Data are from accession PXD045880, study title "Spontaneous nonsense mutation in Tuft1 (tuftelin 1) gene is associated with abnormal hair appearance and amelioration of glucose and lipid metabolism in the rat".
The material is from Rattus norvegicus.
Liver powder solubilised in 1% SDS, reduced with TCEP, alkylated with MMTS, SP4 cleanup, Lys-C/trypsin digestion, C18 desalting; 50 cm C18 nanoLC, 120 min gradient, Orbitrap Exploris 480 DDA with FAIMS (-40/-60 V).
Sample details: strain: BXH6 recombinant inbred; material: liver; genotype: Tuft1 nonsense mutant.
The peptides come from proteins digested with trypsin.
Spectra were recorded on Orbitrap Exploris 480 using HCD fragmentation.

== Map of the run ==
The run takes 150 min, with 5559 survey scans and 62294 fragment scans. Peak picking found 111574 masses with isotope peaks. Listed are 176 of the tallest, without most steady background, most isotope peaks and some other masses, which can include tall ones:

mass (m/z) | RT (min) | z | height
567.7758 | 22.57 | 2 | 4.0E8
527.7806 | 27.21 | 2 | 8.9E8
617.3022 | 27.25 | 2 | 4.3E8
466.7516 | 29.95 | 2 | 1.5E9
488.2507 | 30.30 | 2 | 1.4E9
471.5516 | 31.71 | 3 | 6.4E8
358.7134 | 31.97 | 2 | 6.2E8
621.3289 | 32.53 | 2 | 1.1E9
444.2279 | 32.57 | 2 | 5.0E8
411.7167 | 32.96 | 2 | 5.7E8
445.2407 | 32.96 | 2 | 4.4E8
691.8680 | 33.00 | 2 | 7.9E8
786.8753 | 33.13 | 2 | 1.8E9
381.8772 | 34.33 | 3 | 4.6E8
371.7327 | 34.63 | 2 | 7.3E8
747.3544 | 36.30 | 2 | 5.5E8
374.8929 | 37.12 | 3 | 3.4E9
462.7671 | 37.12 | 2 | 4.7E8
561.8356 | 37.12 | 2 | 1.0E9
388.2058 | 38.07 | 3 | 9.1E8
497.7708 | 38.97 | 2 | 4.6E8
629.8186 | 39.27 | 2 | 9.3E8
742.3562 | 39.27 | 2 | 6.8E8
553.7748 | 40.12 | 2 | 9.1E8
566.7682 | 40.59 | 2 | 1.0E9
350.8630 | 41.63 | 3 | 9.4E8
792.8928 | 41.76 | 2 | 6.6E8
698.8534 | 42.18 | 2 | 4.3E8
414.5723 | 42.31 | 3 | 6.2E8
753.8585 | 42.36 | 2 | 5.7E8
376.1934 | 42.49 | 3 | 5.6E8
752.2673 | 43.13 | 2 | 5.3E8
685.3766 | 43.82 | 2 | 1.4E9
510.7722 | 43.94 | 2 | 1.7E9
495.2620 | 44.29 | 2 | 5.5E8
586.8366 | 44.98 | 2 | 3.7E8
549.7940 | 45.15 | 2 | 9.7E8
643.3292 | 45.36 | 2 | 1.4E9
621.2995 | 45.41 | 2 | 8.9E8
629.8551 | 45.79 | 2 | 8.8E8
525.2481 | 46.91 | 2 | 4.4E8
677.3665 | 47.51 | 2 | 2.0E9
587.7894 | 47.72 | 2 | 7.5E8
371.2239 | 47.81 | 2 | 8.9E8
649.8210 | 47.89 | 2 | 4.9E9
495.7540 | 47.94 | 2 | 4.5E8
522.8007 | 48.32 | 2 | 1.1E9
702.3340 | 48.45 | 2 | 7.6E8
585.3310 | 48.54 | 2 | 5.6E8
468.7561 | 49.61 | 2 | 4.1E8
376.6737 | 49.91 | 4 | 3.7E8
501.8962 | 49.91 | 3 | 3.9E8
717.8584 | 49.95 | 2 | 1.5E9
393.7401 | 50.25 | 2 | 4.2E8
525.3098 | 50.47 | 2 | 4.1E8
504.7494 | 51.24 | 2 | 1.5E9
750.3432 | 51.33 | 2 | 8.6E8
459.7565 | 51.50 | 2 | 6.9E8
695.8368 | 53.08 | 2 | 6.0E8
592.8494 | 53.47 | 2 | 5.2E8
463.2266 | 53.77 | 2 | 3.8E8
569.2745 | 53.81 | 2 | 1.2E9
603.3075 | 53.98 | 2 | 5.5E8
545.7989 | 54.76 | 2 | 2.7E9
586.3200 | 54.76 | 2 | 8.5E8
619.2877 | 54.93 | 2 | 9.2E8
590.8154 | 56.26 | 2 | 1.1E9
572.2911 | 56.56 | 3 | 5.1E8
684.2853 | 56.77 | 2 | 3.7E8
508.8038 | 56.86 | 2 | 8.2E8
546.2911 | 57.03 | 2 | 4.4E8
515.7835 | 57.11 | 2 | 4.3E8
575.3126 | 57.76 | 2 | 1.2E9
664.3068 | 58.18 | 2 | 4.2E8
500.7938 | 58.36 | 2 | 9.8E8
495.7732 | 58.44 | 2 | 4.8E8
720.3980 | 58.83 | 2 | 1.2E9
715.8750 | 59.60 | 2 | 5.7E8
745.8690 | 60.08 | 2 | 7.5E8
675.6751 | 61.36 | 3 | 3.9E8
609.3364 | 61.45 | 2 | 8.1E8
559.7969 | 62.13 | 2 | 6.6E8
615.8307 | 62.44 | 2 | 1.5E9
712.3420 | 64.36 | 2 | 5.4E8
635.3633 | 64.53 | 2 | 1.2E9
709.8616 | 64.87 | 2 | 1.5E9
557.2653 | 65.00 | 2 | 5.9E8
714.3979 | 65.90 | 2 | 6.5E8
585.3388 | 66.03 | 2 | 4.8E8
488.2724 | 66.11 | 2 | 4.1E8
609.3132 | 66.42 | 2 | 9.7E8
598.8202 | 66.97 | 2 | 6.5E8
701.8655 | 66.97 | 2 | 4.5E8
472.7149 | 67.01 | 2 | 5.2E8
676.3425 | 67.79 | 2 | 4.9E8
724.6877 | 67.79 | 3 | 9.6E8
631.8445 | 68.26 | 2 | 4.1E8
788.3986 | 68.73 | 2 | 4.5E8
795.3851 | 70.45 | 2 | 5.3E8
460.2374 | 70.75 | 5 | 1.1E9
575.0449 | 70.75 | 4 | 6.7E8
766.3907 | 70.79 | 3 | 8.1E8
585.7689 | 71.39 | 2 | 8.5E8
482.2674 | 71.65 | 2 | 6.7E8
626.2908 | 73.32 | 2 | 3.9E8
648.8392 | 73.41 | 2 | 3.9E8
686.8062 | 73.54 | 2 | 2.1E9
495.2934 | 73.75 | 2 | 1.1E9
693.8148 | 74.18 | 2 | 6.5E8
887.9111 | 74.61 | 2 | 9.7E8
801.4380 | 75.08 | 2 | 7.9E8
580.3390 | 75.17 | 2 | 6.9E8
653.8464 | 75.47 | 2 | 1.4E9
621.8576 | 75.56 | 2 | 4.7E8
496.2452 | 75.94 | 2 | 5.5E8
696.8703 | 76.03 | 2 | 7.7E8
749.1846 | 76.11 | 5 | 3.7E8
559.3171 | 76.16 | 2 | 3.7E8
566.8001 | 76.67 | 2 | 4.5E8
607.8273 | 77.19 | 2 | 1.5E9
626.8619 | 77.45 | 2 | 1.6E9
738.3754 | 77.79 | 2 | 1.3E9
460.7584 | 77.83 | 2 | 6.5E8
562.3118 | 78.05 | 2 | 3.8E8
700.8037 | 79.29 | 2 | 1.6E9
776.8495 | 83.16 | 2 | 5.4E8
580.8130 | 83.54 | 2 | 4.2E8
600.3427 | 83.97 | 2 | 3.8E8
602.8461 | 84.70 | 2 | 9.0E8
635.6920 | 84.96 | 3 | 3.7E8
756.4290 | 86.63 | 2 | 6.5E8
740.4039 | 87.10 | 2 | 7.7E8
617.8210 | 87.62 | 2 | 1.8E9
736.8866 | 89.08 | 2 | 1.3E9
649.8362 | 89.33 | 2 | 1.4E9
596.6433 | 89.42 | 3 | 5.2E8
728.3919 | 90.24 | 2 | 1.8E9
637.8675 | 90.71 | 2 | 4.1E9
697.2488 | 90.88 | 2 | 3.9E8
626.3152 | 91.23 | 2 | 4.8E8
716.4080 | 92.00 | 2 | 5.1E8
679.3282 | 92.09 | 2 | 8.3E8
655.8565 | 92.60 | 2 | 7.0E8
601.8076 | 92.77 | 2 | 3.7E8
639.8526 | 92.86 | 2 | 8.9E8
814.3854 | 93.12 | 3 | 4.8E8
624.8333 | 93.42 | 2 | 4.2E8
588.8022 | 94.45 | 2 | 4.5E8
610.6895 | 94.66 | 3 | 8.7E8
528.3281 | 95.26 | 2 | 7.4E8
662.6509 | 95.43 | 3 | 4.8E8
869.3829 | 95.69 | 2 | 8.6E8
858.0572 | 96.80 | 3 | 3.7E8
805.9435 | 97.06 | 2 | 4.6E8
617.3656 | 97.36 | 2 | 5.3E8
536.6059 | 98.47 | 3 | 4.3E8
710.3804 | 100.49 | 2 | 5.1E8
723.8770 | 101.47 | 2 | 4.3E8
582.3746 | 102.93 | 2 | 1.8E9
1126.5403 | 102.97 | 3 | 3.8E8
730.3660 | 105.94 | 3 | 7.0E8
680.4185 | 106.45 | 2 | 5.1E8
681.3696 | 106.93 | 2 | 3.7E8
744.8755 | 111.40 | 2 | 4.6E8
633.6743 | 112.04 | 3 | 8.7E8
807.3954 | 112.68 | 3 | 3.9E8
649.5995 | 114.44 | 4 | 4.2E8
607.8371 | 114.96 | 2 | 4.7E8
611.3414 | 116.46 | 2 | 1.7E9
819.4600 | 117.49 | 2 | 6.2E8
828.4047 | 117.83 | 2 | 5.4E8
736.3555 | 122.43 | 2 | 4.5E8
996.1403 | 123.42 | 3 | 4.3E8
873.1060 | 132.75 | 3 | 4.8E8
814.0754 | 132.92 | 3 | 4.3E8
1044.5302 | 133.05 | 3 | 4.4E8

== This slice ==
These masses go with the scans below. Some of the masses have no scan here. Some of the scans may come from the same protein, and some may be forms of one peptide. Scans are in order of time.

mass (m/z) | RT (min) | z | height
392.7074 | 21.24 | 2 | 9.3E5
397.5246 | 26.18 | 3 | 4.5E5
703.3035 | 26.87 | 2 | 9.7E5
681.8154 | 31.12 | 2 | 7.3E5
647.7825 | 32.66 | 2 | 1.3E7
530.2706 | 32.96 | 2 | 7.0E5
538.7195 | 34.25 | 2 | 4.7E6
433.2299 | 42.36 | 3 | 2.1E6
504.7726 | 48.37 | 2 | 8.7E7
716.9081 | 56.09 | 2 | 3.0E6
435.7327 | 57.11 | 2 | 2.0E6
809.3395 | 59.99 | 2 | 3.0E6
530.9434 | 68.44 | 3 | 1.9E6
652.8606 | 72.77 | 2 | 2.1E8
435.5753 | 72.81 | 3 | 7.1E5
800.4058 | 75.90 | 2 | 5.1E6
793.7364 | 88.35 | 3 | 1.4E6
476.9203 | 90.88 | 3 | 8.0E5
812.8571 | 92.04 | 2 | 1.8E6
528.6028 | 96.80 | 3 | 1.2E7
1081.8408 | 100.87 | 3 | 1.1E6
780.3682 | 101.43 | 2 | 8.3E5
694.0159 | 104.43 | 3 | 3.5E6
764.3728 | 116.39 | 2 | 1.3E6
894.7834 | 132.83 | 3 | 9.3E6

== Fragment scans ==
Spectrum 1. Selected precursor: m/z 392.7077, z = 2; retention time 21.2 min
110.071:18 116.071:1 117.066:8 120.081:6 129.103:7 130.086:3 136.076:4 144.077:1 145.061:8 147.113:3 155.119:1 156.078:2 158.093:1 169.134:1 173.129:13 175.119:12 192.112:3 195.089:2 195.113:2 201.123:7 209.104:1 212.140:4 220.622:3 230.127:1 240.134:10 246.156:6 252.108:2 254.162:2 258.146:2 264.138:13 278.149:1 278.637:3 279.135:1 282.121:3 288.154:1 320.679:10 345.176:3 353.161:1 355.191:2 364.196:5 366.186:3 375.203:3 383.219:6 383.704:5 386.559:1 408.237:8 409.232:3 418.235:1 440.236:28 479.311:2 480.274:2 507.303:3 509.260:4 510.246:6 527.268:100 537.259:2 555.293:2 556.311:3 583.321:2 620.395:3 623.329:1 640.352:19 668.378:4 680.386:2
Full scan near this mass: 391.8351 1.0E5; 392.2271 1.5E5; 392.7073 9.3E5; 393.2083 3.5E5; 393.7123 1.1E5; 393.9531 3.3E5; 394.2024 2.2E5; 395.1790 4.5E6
Fragment ions:
y1 175.119
y4 440.236
y4++ 220.622
y5 527.268
y5++ 264.138
y6 640.352
y6++ 320.679
b2 145.061
b3 258.146
b4 345.176
y1-NH3 158.093
y5-H2O 509.260
y5-NH3 510.246
y6-NH3 623.329
b3-H2O 240.134
a2 117.066
parent-H2O++ 383.704
LS-CO internal 173.129
GH internal 195.089
LS internal 201.123
imm(H) 110.071
Best candidate: SGLSAGHR (leaning, 80%) / another sequence or form (doubtful, 20%)

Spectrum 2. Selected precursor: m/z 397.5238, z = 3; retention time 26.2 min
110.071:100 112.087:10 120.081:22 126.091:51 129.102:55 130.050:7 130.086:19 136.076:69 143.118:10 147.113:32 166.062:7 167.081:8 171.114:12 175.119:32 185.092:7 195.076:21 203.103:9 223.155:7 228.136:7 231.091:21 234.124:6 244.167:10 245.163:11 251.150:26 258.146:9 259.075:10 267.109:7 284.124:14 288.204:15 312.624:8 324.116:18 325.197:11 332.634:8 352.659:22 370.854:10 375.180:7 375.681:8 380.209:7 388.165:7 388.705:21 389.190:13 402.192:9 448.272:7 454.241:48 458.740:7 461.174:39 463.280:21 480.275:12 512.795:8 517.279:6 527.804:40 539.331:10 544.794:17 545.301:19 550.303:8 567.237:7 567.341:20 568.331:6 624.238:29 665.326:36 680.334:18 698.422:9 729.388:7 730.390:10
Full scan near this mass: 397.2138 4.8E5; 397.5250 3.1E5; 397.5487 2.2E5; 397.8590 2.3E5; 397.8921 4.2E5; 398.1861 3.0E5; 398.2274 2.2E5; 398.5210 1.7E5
Fragment ions:
y1 175.119
y2 324.116
y3 461.174
y3++ 231.091
y4 624.238
y4++ 312.624
b3 325.197
b4 454.241
b6 730.390
b5-NH3 550.303
imm(H) 110.071
imm(R-NH3) 112.087
imm(Y) 136.076
Best candidate: RPAEIYHC[Methylthio]R (confident, 99%)

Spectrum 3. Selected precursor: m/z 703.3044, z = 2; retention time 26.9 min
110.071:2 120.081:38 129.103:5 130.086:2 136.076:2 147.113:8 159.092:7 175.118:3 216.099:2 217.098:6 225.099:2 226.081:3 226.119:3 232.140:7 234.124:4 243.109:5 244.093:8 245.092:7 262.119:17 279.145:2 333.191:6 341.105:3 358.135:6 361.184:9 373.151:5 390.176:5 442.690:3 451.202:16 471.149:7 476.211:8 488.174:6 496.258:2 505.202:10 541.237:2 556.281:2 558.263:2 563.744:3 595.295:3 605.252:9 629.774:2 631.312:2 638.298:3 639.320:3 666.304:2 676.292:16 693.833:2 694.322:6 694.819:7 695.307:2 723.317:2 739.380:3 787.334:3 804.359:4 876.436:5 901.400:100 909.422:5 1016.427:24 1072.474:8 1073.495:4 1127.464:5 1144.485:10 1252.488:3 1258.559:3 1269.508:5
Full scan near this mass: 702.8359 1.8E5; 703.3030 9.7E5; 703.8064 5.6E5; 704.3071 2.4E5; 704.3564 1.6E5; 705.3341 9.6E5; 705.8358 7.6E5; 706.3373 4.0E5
Fragment ions:
y1 175.118
y2 232.140
y3 361.184
y4 476.211
y5 605.252
y6 676.292
y7 804.359
y8 901.400
y8++ 451.202
y9 1016.427
y10 1144.485
y11++ 629.774
b2 262.119
b3 390.176
b4 505.202
y7-NH3 787.334
y8-NH3++ 442.690
y10-NH3 1127.464
y10-H2O++ 563.744
b2-NH3 245.092
b3-NH3 373.151
b4-NH3 488.174
a2 234.124
QD-CO internal 216.099
PQ internal 226.119
NQ internal 243.109
QD internal 244.093
NQD internal 358.135
imm(F) 120.081
Best candidate: FNQDPQAEDEGR (confident, 99%)

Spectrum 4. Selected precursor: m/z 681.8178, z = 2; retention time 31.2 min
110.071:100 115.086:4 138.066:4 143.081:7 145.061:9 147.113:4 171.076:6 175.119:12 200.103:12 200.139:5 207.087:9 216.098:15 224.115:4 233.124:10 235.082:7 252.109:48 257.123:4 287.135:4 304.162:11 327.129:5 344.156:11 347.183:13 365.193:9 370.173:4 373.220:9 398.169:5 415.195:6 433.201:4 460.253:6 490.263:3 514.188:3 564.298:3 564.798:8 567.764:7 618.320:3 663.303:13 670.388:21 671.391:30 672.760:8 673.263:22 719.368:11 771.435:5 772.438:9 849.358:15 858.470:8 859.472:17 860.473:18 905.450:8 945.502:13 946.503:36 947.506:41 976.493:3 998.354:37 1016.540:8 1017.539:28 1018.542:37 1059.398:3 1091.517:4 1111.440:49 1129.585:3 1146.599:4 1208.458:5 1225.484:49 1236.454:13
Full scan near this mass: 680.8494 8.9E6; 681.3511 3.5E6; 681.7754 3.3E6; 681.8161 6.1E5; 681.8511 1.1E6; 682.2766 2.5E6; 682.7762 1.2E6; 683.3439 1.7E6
Fragment ions:
y1 147.113
y4 490.263
y5 618.320
y6 719.368
y7 905.450
y8 976.493
y9 1091.517
b2 143.081
a2 115.086
Best candidate: AAEDAWTQSQQK (fairly confident, 90%)
Probable second peptide in the scan: SGAQASSTPLSPTR, charge 2, m/z 680.35; its peaks: b2 145.061, y1 175.119, b3 216.098, b4 344.156, y3 373.220, b5 415.195, y4 460.253, y6 670.388, y7 771.435, y8 858.470, y9 945.502, y10 1016.540

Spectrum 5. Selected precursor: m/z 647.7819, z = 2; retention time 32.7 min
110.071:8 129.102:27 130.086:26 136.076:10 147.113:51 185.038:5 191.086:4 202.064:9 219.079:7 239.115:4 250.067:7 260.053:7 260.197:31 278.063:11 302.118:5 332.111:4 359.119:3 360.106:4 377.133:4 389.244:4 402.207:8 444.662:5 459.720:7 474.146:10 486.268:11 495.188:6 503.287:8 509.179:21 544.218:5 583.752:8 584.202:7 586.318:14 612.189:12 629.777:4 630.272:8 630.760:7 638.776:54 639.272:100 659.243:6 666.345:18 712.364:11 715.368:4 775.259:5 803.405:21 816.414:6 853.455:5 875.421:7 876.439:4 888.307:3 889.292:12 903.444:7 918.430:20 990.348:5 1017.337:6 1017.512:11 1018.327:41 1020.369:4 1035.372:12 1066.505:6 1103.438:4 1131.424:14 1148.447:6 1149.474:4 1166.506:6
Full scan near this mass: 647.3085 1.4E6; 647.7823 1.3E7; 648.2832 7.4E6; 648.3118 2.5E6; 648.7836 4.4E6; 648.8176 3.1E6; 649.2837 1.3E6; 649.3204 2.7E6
Fragment ions:
y1 147.113
y2 260.197
y3 389.244
y4 503.287
y5 666.345
y6 803.405
y6++ 402.207
y7 918.430
y7++ 459.720
y8 1017.512
y9 1166.506
y9++ 583.752
b2 278.063
b3 377.133
b8 1035.372
b9 1148.447
y1-H2O 129.102
y1-NH3 130.086
y9-NH3 1149.474
b2-H2O 260.053
b3-H2O 359.119
b3-NH3 360.106
b4-H2O 474.146
b5-NH3 612.189
b6-NH3 775.259
b7-H2O 888.307
b7-NH3 889.292
b7-H2O++ 444.662
b8-NH3 1018.327
b8-H2O++ 509.179
b9-NH3 1131.424
a2 250.067
parent-H2O++ 638.776
parent-NH3++ 639.272
HYNE internal 544.218
imm(H) 110.071
imm(Y) 136.076
Best candidate: QC[Methylthio]VDHYNEIK (confident, 99%)

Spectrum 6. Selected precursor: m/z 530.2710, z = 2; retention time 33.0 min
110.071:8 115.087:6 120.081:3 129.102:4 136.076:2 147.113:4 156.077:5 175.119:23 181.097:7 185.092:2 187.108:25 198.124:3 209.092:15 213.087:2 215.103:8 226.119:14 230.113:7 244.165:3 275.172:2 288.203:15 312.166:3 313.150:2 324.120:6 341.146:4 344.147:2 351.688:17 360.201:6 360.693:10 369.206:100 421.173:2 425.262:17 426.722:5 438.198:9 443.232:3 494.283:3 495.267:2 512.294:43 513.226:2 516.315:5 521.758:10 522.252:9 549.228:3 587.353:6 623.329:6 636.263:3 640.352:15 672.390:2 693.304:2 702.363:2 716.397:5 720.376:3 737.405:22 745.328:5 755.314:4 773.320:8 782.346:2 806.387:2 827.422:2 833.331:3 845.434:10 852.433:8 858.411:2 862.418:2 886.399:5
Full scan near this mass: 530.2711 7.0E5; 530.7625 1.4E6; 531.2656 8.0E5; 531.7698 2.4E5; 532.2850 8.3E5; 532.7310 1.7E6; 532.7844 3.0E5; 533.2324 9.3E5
Fragment ions:
y1 147.113
y2 275.172
y5 516.315
y6 587.353
y7 716.397
y8 845.434
b2 215.103
b3 344.147
y1-H2O 129.102
y8-H2O 827.422
a2 187.108
parent-NH3++ 521.758
Best candidate: DVEEAGALQK (fairly confident, 90%)

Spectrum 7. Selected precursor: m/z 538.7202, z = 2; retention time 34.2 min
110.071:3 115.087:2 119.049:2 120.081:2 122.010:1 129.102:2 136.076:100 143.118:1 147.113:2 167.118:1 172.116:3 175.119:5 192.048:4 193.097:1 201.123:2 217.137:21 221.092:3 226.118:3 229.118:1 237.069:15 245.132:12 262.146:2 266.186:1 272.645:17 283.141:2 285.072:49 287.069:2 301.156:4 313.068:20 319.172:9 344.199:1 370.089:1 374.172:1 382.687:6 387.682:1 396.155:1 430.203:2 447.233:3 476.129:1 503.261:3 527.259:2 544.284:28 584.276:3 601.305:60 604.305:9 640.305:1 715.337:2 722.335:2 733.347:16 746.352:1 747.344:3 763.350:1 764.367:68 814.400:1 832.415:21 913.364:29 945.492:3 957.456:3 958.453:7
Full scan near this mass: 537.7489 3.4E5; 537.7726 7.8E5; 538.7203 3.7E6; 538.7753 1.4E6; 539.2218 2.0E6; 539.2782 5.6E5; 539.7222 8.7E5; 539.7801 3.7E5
Fragment ions:
y1 175.119
y3 319.172
y4 447.233
y5 544.284
y5++ 272.645
y6 601.305
y6++ 301.156
y7 764.367
y7++ 382.687
y8 913.364
b2 313.068
b3 476.129
y4-NH3 430.203
y5-NH3 527.259
y6-NH3 584.276
y7-H2O 746.352
y7-NH3 747.344
y7-NH3++ 374.172
a2 285.072
YG-CO internal 193.097
YG internal 221.092
PQ internal 226.118
GPQ internal 283.141
C[Methylthio]YG internal 370.089
imm(Y) 136.076
Best candidate: YC[Methylthio]YGPQGSR (confident, 99%)

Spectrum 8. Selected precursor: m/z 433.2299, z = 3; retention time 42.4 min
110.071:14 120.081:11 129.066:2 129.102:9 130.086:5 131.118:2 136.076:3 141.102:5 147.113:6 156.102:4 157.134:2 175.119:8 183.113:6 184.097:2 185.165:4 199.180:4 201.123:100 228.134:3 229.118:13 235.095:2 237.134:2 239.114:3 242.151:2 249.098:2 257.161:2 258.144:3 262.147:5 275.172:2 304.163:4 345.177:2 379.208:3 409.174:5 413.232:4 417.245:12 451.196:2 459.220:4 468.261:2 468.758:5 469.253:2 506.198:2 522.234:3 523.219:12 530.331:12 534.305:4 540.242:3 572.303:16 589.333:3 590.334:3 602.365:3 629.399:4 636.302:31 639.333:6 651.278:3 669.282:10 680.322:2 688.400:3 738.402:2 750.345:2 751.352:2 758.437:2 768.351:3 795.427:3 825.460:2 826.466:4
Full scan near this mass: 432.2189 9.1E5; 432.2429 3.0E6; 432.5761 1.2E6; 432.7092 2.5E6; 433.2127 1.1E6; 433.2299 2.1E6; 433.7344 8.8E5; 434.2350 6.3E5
Fragment ions:
y1 175.119
y2 304.163
y3 417.245
y4 530.331
y5 629.399
y6 758.437
b2 239.114
b5 540.242
b6 669.282
b7 768.351
y10-NH3++ 572.303
b4-H2O 451.196
b5-H2O 522.234
b6-H2O 651.278
b7-H2O 750.345
imm(H) 110.071
Best candidate: HTETAEVLLER (confident, 99%)

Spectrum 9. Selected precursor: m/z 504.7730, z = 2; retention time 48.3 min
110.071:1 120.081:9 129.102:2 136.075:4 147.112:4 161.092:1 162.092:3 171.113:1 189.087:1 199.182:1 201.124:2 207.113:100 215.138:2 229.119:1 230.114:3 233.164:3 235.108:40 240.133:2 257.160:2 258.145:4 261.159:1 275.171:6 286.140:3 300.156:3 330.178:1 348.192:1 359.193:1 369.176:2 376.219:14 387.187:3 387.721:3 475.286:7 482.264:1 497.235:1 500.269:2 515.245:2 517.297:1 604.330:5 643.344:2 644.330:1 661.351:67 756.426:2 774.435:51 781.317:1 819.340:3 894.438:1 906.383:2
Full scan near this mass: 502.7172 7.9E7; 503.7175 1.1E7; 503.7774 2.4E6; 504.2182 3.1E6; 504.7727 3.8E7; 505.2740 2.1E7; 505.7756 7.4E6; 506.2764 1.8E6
Fragment ions:
y1 147.112
y2 275.171
y3 376.219
y4 475.286
y5 604.330
y6 661.351
y7 774.435
y7++ 387.721
b2 235.108
b3 348.192
y1-H2O 129.102
y2-H2O 257.160
y2-NH3 258.145
y3-NH3 359.193
y6-H2O 643.344
y6-NH3 644.330
y7-H2O 756.426
b3-H2O 330.178
a2 207.113
IG internal 171.113
VT internal 201.124
EV internal 229.119
TQ internal 230.114
FI-CO internal 233.164
FI internal 261.159
GEV internal 286.140
IGE internal 300.156
GEVT internal 387.187
imm(F) 120.081
Best candidate: SFIGEVTQK (confident, 99%)

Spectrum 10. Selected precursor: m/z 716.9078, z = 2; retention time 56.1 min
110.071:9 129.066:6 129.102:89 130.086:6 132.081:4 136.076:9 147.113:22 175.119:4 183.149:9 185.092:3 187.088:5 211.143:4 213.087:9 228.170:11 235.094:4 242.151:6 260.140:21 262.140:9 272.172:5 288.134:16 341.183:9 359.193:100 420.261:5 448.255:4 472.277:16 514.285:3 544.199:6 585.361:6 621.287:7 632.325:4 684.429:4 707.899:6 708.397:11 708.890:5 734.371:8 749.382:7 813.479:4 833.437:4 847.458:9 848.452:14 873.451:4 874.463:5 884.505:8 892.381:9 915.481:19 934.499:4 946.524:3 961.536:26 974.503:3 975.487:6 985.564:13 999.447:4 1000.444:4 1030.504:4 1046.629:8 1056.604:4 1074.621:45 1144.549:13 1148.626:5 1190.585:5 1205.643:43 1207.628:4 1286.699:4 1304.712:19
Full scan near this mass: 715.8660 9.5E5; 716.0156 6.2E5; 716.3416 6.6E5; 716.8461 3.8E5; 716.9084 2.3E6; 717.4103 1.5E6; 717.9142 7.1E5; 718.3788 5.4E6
Fragment ions:
y1 147.113
y2 262.140
y3 359.193
y4 472.277
y5 585.361
y6 684.429
y7 813.479
y8 884.505
y9 985.564
y10 1148.626
y11 1205.643
y12 1304.712
b2 228.170
b4 448.255
b7 749.382
b8 848.452
b9 961.536
b10 1074.621
b12 1286.699
y1-H2O 129.102
y1-NH3 130.086
y3-H2O 341.183
b2-NH3 211.143
b10-H2O 1056.604
a4 420.261
a10 1046.629
parent-H2O++ 707.899
parent-NH3++ 708.397
PD-CO internal 185.092
PD internal 213.087
imm(Y) 136.076
Best candidate: KVGYTAEVLLPDK (confident, 99%)

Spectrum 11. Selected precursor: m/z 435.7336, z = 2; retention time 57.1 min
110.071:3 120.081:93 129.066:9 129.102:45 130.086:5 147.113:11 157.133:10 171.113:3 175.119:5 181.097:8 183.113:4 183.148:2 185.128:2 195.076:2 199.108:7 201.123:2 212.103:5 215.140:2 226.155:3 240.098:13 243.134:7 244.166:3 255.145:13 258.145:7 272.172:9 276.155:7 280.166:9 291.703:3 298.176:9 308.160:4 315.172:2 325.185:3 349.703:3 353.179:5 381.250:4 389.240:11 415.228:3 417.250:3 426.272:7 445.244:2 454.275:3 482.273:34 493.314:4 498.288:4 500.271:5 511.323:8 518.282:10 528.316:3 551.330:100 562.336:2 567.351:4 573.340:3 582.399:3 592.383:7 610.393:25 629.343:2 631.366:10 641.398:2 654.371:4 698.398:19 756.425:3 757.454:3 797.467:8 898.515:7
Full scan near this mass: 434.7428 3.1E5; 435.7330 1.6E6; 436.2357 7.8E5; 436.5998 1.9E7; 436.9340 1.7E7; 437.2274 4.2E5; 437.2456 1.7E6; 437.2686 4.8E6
Fragment ions:
y1 147.113
y2 276.155
y3 389.240
y4 518.282
y5 631.366
b2 240.098
b3 353.179
y1-H2O 129.102
y1-NH3 130.086
y2-H2O 258.145
y4-H2O 500.271
a2 212.103
a3 325.185
Best candidate: [Gln->pyro-Glu]-QQLELEK (fairly confident, 90%)

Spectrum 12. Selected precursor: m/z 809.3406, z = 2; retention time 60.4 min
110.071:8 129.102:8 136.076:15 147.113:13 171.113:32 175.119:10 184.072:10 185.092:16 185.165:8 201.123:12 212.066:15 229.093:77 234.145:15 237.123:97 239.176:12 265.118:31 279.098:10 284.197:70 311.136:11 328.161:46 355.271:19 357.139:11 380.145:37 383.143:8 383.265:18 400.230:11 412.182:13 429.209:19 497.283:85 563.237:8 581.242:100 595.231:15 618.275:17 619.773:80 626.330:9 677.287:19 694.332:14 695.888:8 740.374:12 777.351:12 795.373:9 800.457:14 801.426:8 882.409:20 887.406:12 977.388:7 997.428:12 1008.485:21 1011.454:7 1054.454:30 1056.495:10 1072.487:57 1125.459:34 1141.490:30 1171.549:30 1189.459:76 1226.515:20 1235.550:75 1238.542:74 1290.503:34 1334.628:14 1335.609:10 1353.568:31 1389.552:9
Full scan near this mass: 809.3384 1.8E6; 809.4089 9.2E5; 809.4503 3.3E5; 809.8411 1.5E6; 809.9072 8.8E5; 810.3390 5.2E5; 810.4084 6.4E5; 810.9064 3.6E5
Fragment ions:
y1 147.113
y2 234.145
y3 383.143
y5 581.242
y6 694.332
y7 795.373
y8 882.409
y9 997.428
y10 1054.454
y11 1141.490
y12 1238.542
y12++ 619.773
y13 1353.568
y13++ 677.287
b2 265.118
b3 380.145
b12 1235.550
y1-H2O 129.102
y5-H2O 563.237
a2 237.123
PS internal 185.092
YD internal 279.098
DPSG internal 357.139
imm(Y) 136.076
Best candidate: TYDPSGDSTLPTC[Methylthio]SK (confident, 99%)
Probable second peptide in the scan: VALVYGQM[Oxidation]NEPPGAR, charge 2, m/z 809.41; its peaks: b2 171.113, y1 175.119, b3 284.197, b4 383.265, y4 400.230, y5 497.283, y6 626.330, y8 887.406, y10 1072.487

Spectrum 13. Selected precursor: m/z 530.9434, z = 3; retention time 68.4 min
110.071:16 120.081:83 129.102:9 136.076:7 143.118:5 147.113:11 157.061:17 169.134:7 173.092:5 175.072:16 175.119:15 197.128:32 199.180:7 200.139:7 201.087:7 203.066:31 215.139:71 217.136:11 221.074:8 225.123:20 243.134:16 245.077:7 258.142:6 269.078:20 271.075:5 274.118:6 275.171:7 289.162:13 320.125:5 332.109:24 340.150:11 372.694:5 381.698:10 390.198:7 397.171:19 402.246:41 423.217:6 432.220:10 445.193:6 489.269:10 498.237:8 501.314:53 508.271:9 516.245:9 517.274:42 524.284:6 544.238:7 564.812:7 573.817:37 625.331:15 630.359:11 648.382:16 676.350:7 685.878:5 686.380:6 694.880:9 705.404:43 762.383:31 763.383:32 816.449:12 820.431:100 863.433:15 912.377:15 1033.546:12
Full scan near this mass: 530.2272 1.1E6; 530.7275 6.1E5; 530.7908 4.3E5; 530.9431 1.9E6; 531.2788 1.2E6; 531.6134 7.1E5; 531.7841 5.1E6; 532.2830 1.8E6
Fragment ions:
y1 175.119
y4 524.284
y5 625.331
y6 762.383
y6++ 381.698
y7 863.433
y7++ 432.220
y9 1033.546
y9++ 517.274
y10++ 573.817
y11++ 630.359
y12++ 694.880
b2 203.066
b3 332.109
b4 445.193
y6-H2O++ 372.694
y7-H2O++ 423.217
y9-H2O++ 508.271
y10-H2O++ 564.812
y12-H2O++ 685.878
a2 175.072
imm(H) 110.071
imm(Y) 136.076
y12-H2O++ iso1 686.380
Best candidate: SDELLGLTHTYSVR (confident, 99%)
Probable second peptide in the scan: EIDGFVLNR, charge 2, m/z 531.78; its peaks: b2 243.134, y2 289.162, y3 402.246, y4 501.314, y5 648.382, y6 705.404, y7 820.431

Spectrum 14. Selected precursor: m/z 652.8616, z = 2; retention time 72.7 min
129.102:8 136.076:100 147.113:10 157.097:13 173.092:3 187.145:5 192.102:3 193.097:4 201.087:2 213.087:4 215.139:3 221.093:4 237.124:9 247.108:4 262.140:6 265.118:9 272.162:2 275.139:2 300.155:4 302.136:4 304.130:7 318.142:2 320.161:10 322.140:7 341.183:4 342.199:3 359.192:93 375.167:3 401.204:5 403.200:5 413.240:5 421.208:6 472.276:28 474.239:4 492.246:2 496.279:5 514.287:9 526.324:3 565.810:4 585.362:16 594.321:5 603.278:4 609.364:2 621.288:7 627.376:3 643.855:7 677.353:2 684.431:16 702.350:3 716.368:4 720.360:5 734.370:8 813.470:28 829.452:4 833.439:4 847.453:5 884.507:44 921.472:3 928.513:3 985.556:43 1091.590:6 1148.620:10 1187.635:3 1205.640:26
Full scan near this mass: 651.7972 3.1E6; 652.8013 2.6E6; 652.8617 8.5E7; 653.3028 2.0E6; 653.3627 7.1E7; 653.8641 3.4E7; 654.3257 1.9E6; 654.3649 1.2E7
Relative to scan 10, this peptide measures about 128.09 Da lighter. Shared peaks include scan 10's y4, y5, y6, y7, y8, y9, y10 and y11. Moved by the same mass: that scan's b4 to 320.161 (b3 here), b7 to 621.288 (b6 here), b8 to 720.360 (b7 here), b9 to 833.439 (b8 here).
Fragment ions:
y1 147.113
y2 262.140
y3 359.192
y4 472.276
y5 585.362
y6 684.431
y7 813.470
y8 884.507
y9 985.556
y10 1148.620
y11 1205.640
b2 157.097
b3 320.161
b4 421.208
b5 492.246
b6 621.288
b7 720.360
b8 833.439
y3-H2O 341.183
y10-H2O++ 565.810
y11-H2O 1187.635
y11-H2O++ 594.321
b4-H2O 403.200
b5-H2O 474.239
b6-H2O 603.278
b7-H2O 702.350
b9-H2O 928.513
a2 129.102
parent-H2O++ 643.855
TA internal 173.092
GY-CO internal 193.097
AE internal 201.087
PD internal 213.087
GY internal 221.093
YT-CO internal 237.124
YT-H2O internal 247.108
YT internal 265.118
AEV internal 300.155
TAE internal 302.136
GYT-H2O internal 304.130
GYT internal 322.140
TAEV internal 401.204
AEVL internal 413.240
imm(Y) 136.076
Best candidate: VGYTAEVLLPDK (confident, 99%)

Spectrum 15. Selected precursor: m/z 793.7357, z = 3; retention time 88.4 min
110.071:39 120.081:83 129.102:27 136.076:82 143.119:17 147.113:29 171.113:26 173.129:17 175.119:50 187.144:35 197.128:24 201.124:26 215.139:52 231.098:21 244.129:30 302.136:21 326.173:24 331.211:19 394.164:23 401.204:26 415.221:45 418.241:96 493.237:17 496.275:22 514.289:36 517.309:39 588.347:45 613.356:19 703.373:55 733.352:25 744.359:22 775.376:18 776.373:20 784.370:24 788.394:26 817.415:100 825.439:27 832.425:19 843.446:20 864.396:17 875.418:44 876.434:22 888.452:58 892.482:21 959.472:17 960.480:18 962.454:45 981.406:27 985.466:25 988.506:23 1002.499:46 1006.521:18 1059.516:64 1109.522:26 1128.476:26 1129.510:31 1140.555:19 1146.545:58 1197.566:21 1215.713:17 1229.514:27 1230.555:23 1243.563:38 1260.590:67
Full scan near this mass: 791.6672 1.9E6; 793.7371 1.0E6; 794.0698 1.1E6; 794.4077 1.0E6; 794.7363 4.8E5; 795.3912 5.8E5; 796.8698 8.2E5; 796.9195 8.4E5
Fragment ions:
y1 175.119
y3 331.211
y4 418.241
y5 517.309
y6 588.347
y7 703.373
y8 817.415
y9 888.452
y10 1002.499
y11 1059.516
y12 1146.545
y13 1260.590
b2 215.139
b4 415.221
b5 514.289
b6 613.356
b8 843.446
b9 1006.521
y10-NH3 985.466
y10-NH3++ 493.237
y12-NH3 1129.510
y13-NH3 1243.563
y17-NH3++ 875.418
b2-H2O 197.128
b3-H2O 326.173
b5-H2O 496.275
b8-H2O 825.439
b9-H2O 988.506
a2 187.144
AV-CO internal 143.119
AV internal 171.113
VT-CO internal 173.129
VT internal 201.124
TE internal 231.098
VSG internal 244.129
TEA internal 302.136
TEY internal 394.164
TEAV internal 401.204
imm(Y) 136.076
Best candidate: LTEAVVTEYLNSGNANDAVSGVR (confident, 99%)

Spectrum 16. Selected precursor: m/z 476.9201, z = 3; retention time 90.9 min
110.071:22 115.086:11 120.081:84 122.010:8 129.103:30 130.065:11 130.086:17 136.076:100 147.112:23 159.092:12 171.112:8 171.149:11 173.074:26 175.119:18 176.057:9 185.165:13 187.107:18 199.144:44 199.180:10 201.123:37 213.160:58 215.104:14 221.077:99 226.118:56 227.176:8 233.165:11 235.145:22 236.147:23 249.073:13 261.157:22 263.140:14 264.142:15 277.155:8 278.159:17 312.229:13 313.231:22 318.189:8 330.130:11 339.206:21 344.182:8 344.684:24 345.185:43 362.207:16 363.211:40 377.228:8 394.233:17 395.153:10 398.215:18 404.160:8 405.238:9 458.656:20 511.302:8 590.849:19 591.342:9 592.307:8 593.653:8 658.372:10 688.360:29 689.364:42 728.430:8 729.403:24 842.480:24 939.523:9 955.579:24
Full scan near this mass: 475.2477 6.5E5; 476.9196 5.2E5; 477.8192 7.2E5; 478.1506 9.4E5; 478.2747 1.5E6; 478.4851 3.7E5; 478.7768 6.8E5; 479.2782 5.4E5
Fragment ions:
y1 147.112
y2 261.157
y3 398.215
y4 511.302
y5 658.372
y6 729.403
y7 842.480
y8 955.579
y10++ 590.849
y10+++ 394.233
b2 249.073
y1-H2O 129.103
y1-NH3 130.086
a1 122.010
a2 221.077
PQI internal 339.206
imm(H) 110.071
imm(F) 120.081
Best candidate: C[Methylthio]VPQIIAFLHNK (confident, 99%)

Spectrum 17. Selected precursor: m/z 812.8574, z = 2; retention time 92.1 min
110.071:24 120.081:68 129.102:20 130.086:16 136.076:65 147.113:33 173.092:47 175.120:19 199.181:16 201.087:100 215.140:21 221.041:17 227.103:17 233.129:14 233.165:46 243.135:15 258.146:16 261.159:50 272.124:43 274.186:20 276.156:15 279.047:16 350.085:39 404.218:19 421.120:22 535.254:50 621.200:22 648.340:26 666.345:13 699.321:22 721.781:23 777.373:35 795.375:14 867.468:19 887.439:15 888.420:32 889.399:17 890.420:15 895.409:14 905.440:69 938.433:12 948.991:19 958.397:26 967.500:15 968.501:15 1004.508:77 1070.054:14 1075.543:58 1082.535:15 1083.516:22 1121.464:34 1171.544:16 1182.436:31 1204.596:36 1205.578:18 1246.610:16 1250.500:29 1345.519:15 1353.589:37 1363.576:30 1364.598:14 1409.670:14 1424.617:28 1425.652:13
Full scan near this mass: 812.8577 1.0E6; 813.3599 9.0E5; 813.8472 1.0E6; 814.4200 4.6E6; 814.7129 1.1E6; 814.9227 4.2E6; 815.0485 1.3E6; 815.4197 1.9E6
Fragment ions:
y1 147.113
y2 276.156
y3 404.218
y4 535.254
y5 648.340
y6 777.373
y7 905.440
y8 1004.508
y9 1075.543
y10 1204.596
y11 1353.589
y12 1424.617
b2 201.087
b3 272.124
b4 421.120
b6 621.200
y1-H2O 129.102
y1-NH3 130.086
y2-H2O 258.146
y7-H2O 887.439
y7-NH3 888.420
a2 173.092
EI-CO internal 215.140
AC[Methylthio] internal 221.041
EI internal 243.135
C[Methylthio]E internal 279.047
EAC[Methylthio] internal 350.085
Best candidate: AEAC[Methylthio]EAVQEIMQEK (confident, 99%)

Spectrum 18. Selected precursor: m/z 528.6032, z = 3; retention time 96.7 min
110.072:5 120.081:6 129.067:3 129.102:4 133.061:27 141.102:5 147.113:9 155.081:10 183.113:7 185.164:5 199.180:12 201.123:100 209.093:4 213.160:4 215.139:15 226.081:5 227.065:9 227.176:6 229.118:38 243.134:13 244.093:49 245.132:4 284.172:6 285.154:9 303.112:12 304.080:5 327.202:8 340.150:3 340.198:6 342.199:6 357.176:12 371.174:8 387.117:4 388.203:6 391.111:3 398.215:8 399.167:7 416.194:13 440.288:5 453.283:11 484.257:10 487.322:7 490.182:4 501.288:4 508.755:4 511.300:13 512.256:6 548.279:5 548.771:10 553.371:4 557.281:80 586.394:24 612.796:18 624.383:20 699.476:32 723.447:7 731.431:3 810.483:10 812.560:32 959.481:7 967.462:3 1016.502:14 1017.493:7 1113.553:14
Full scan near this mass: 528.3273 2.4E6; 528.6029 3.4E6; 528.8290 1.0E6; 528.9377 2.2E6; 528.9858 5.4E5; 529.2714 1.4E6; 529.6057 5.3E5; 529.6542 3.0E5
Fragment ions:
y1 147.113
y2 284.172
y3 398.215
y4 511.300
y5 624.383
y6 723.447
y7 810.483
y8 959.481
y9 1016.502
y9++ 508.755
y10 1113.553
y10++ 557.281
b2 229.118
b3 342.199
y1-H2O 129.102
y10-H2O++ 548.279
y10-NH3++ 548.771
y11-H2O++ 612.796
a2 201.123
PG internal 155.081
VL-CO internal 185.164
LL-CO internal 199.180
VL internal 213.160
LE-CO internal 215.139
LL internal 227.176
LE internal 243.134
PGC[Methylthio] internal 304.080
PGC[Methylthio]S internal 391.111
VLLN internal 440.288
PGC[Methylthio]SV internal 490.182
imm(H) 110.072
Best candidate: DLLEPGC[Methylthio]SVLLNHK (confident, 99%)
Probable second peptide in the scan: DQLIVNLLK, charge 2, m/z 528.33; its peaks: b2 244.093, b3 357.176, y4 487.322, y5 586.394, y6 699.476, y7 812.560

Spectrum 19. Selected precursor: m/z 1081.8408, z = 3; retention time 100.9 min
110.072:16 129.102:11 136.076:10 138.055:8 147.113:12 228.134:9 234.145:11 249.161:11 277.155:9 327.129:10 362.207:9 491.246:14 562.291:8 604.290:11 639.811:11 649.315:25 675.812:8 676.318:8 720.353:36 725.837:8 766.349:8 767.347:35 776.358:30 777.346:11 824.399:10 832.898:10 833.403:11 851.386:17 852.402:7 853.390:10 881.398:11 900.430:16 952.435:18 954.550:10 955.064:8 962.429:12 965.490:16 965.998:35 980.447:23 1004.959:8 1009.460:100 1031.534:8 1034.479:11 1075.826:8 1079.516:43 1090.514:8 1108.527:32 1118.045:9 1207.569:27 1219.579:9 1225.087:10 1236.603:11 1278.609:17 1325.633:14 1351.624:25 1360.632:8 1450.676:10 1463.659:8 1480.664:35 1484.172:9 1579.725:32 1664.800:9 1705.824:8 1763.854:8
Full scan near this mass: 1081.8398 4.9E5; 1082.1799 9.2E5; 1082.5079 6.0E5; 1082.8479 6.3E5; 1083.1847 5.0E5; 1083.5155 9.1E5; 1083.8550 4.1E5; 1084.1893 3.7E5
Fragment ions:
y1 147.113
y2 234.145
y3 362.207
y4 491.246
y5 562.291
y6 649.315
y7 720.353
y8 851.386
y9 952.435
y10 1009.460
y11 1108.527
y12 1236.603
y13 1351.624
y13++ 676.318
y14 1480.664
y15 1579.725
y26++ 1360.632
b8 766.349
b10 980.447
b11 1079.516
b12 1207.569
b12++ 604.290
b13 1278.609
b13++ 639.811
b15 1450.676
b15++ 725.837
b16++ 776.358
b17 1664.800
b17++ 832.898
b18 1763.854
b22++ 1118.045
y1-H2O 129.102
y11-H2O 1090.514
y12-NH3 1219.579
y14-NH3 1463.659
b10-H2O 962.429
b16-H2O++ 767.347
b17-NH3++ 824.399
parent-H2O+++ 1075.826
VQ internal 228.134
imm(H) 110.072
b17++ iso1 833.403
Best candidate: GTGGNHLEDVVQAGDTIVEDQVGTMASAEQSK (confident, 99%)

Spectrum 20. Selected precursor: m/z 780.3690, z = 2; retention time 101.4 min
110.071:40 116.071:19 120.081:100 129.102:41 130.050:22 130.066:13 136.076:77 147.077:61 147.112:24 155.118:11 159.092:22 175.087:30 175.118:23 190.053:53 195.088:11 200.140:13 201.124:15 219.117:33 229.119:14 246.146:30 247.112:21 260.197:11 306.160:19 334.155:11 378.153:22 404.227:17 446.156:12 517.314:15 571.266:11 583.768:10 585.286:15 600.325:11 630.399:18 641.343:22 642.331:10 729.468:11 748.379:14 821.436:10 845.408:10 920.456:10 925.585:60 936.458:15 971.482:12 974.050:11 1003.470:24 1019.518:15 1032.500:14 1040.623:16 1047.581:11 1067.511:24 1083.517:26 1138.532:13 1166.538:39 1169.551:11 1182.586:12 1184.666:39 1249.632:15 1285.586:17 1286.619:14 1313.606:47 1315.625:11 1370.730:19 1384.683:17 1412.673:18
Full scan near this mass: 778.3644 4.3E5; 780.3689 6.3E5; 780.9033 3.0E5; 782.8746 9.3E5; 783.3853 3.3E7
Fragment ions:
y1 175.118
y8 936.458
y9 1083.517
y10 1182.586
y11 1313.606
y12 1412.673
b2 247.112
b3 378.153
y9-CH4SO 1019.518
y11-CH4SO 1249.632
a2 219.117
imm(F) 120.081
Best candidate: M[Oxidation]VMVFDM[Oxidation]EGLSLR (confident, 98%)

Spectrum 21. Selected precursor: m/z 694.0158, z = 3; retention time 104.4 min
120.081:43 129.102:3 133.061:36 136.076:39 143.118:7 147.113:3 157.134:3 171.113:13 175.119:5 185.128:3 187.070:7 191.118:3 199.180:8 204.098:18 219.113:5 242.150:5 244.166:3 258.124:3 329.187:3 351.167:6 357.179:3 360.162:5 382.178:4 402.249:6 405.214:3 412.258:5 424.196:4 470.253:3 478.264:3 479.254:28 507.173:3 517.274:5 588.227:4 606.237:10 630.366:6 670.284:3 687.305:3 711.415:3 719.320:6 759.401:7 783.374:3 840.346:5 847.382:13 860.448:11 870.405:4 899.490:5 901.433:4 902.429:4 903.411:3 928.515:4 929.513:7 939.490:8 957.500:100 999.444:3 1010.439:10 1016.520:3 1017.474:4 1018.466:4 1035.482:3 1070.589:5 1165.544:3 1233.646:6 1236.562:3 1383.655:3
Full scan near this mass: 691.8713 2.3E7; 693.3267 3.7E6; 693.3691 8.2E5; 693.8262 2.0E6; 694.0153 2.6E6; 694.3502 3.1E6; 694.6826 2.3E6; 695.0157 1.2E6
Fragment ions:
y1 175.119
y3 402.249
y4 517.274
y6 759.401
y7 860.448
y8 957.500
y8++ 479.254
y9 1070.589
y10 1233.646
b2 171.113
b3 242.150
b4 329.187
b7 606.237
b8 719.320
b9 847.382
b10 1010.439
y8-H2O 939.490
y8-H2O++ 470.253
b7-H2O 588.227
a2 143.118
AI-CO internal 157.134
AI internal 185.128
LDQ internal 357.179
IQY internal 405.214
imm(Y) 136.076
Best candidate: VAASC[Methylthio]GAIQYIPTELDQVR (confident, 99%)

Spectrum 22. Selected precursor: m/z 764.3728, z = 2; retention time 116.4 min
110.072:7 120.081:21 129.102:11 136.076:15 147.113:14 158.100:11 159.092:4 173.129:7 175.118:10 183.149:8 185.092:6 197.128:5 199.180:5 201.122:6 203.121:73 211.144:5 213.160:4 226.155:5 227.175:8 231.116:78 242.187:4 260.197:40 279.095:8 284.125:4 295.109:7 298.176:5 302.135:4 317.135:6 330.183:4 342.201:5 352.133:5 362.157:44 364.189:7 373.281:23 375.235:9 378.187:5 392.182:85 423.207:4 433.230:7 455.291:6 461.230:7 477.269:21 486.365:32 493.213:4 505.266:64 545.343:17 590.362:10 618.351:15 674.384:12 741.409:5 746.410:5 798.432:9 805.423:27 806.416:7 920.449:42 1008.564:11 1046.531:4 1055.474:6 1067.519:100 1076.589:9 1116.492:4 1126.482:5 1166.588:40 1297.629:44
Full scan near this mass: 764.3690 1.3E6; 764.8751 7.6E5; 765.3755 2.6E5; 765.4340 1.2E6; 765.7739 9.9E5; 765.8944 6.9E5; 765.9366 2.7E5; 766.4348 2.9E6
Fragment ions:
y1 175.118
y3 375.235
y5 545.343
y6 674.384
y7 805.423
y8 920.449
y9 1067.519
y10 1166.588
y11 1297.629
b2 231.116
b3 362.157
b4 461.230
a2 203.121
a4 433.230
LS-CO internal 173.129
LS internal 201.122
VMV internal 330.183
MVF internal 378.187
MVFD internal 493.213
imm(F) 120.081
Best candidate: MVMVFDMEGLSLR (confident, 99%)

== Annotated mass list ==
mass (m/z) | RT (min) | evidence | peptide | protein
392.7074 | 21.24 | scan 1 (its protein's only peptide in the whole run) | SGLSAGHR (uncertain) | Mbd3, if the peptide is right (rests on one peptide)
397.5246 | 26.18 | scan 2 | RPAEIYHC[Methylthio]R | Mrpl22
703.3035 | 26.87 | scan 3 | FNQDPQAEDEGR | Ate1
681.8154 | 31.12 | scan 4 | AAEDAWTQSQQK | Dnajc1
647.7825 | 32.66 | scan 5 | QC[Methylthio]VDHYNEIK | Ndufa10
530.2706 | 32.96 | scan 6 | DVEEAGALQK | Chm
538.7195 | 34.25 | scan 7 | YC[Methylthio]YGPQGSR | Fkbp8
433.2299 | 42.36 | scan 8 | HTETAEVLLER | Hibch
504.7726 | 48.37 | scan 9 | SFIGEVTQK | Sec14l4
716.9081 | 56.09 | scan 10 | KVGYTAEVLLPDK | Sec14l4
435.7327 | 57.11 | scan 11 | [Gln->pyro-Glu]-QQLELEK | Orm1
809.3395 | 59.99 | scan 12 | TYDPSGDSTLPTC[Methylthio]SK | Nop58
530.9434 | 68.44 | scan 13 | SDELLGLTHTYSVR | Tm9sf1
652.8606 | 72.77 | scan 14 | VGYTAEVLLPDK | Sec14l4
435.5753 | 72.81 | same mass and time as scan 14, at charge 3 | VGYTAEVLLPDK | Sec14l4
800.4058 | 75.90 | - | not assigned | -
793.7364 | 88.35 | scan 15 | LTEAVVTEYLNSGNANDAVSGVR | Eif4g2
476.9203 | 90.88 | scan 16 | C[Methylthio]VPQIIAFLHNK | Ufl1
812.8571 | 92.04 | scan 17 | AEAC[Methylthio]EAVQEIMQEK | Gart
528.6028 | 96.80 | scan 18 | DLLEPGC[Methylthio]SVLLNHK | Psmc1
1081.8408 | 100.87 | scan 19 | GTGGNHLEDVVQAGDTIVEDQVGTMASAEQSK | Lrrfip1
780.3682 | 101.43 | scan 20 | M[Oxidation]VMVFDM[Oxidation]EGLSLR | Sec14l4
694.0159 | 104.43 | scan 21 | VAASC[Methylthio]GAIQYIPTELDQVR | Eif3m
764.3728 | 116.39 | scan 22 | MVMVFDMEGLSLR | Sec14l4
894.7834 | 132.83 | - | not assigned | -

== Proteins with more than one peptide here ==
- Scans 9, 10, 14, 20 and 22: 4 peptides of SEC14-like lipid binding 4 (Sec14l4, D3ZUU8). These scans cover residues 149-161, 207-215 and 376-388 of its 412 residues.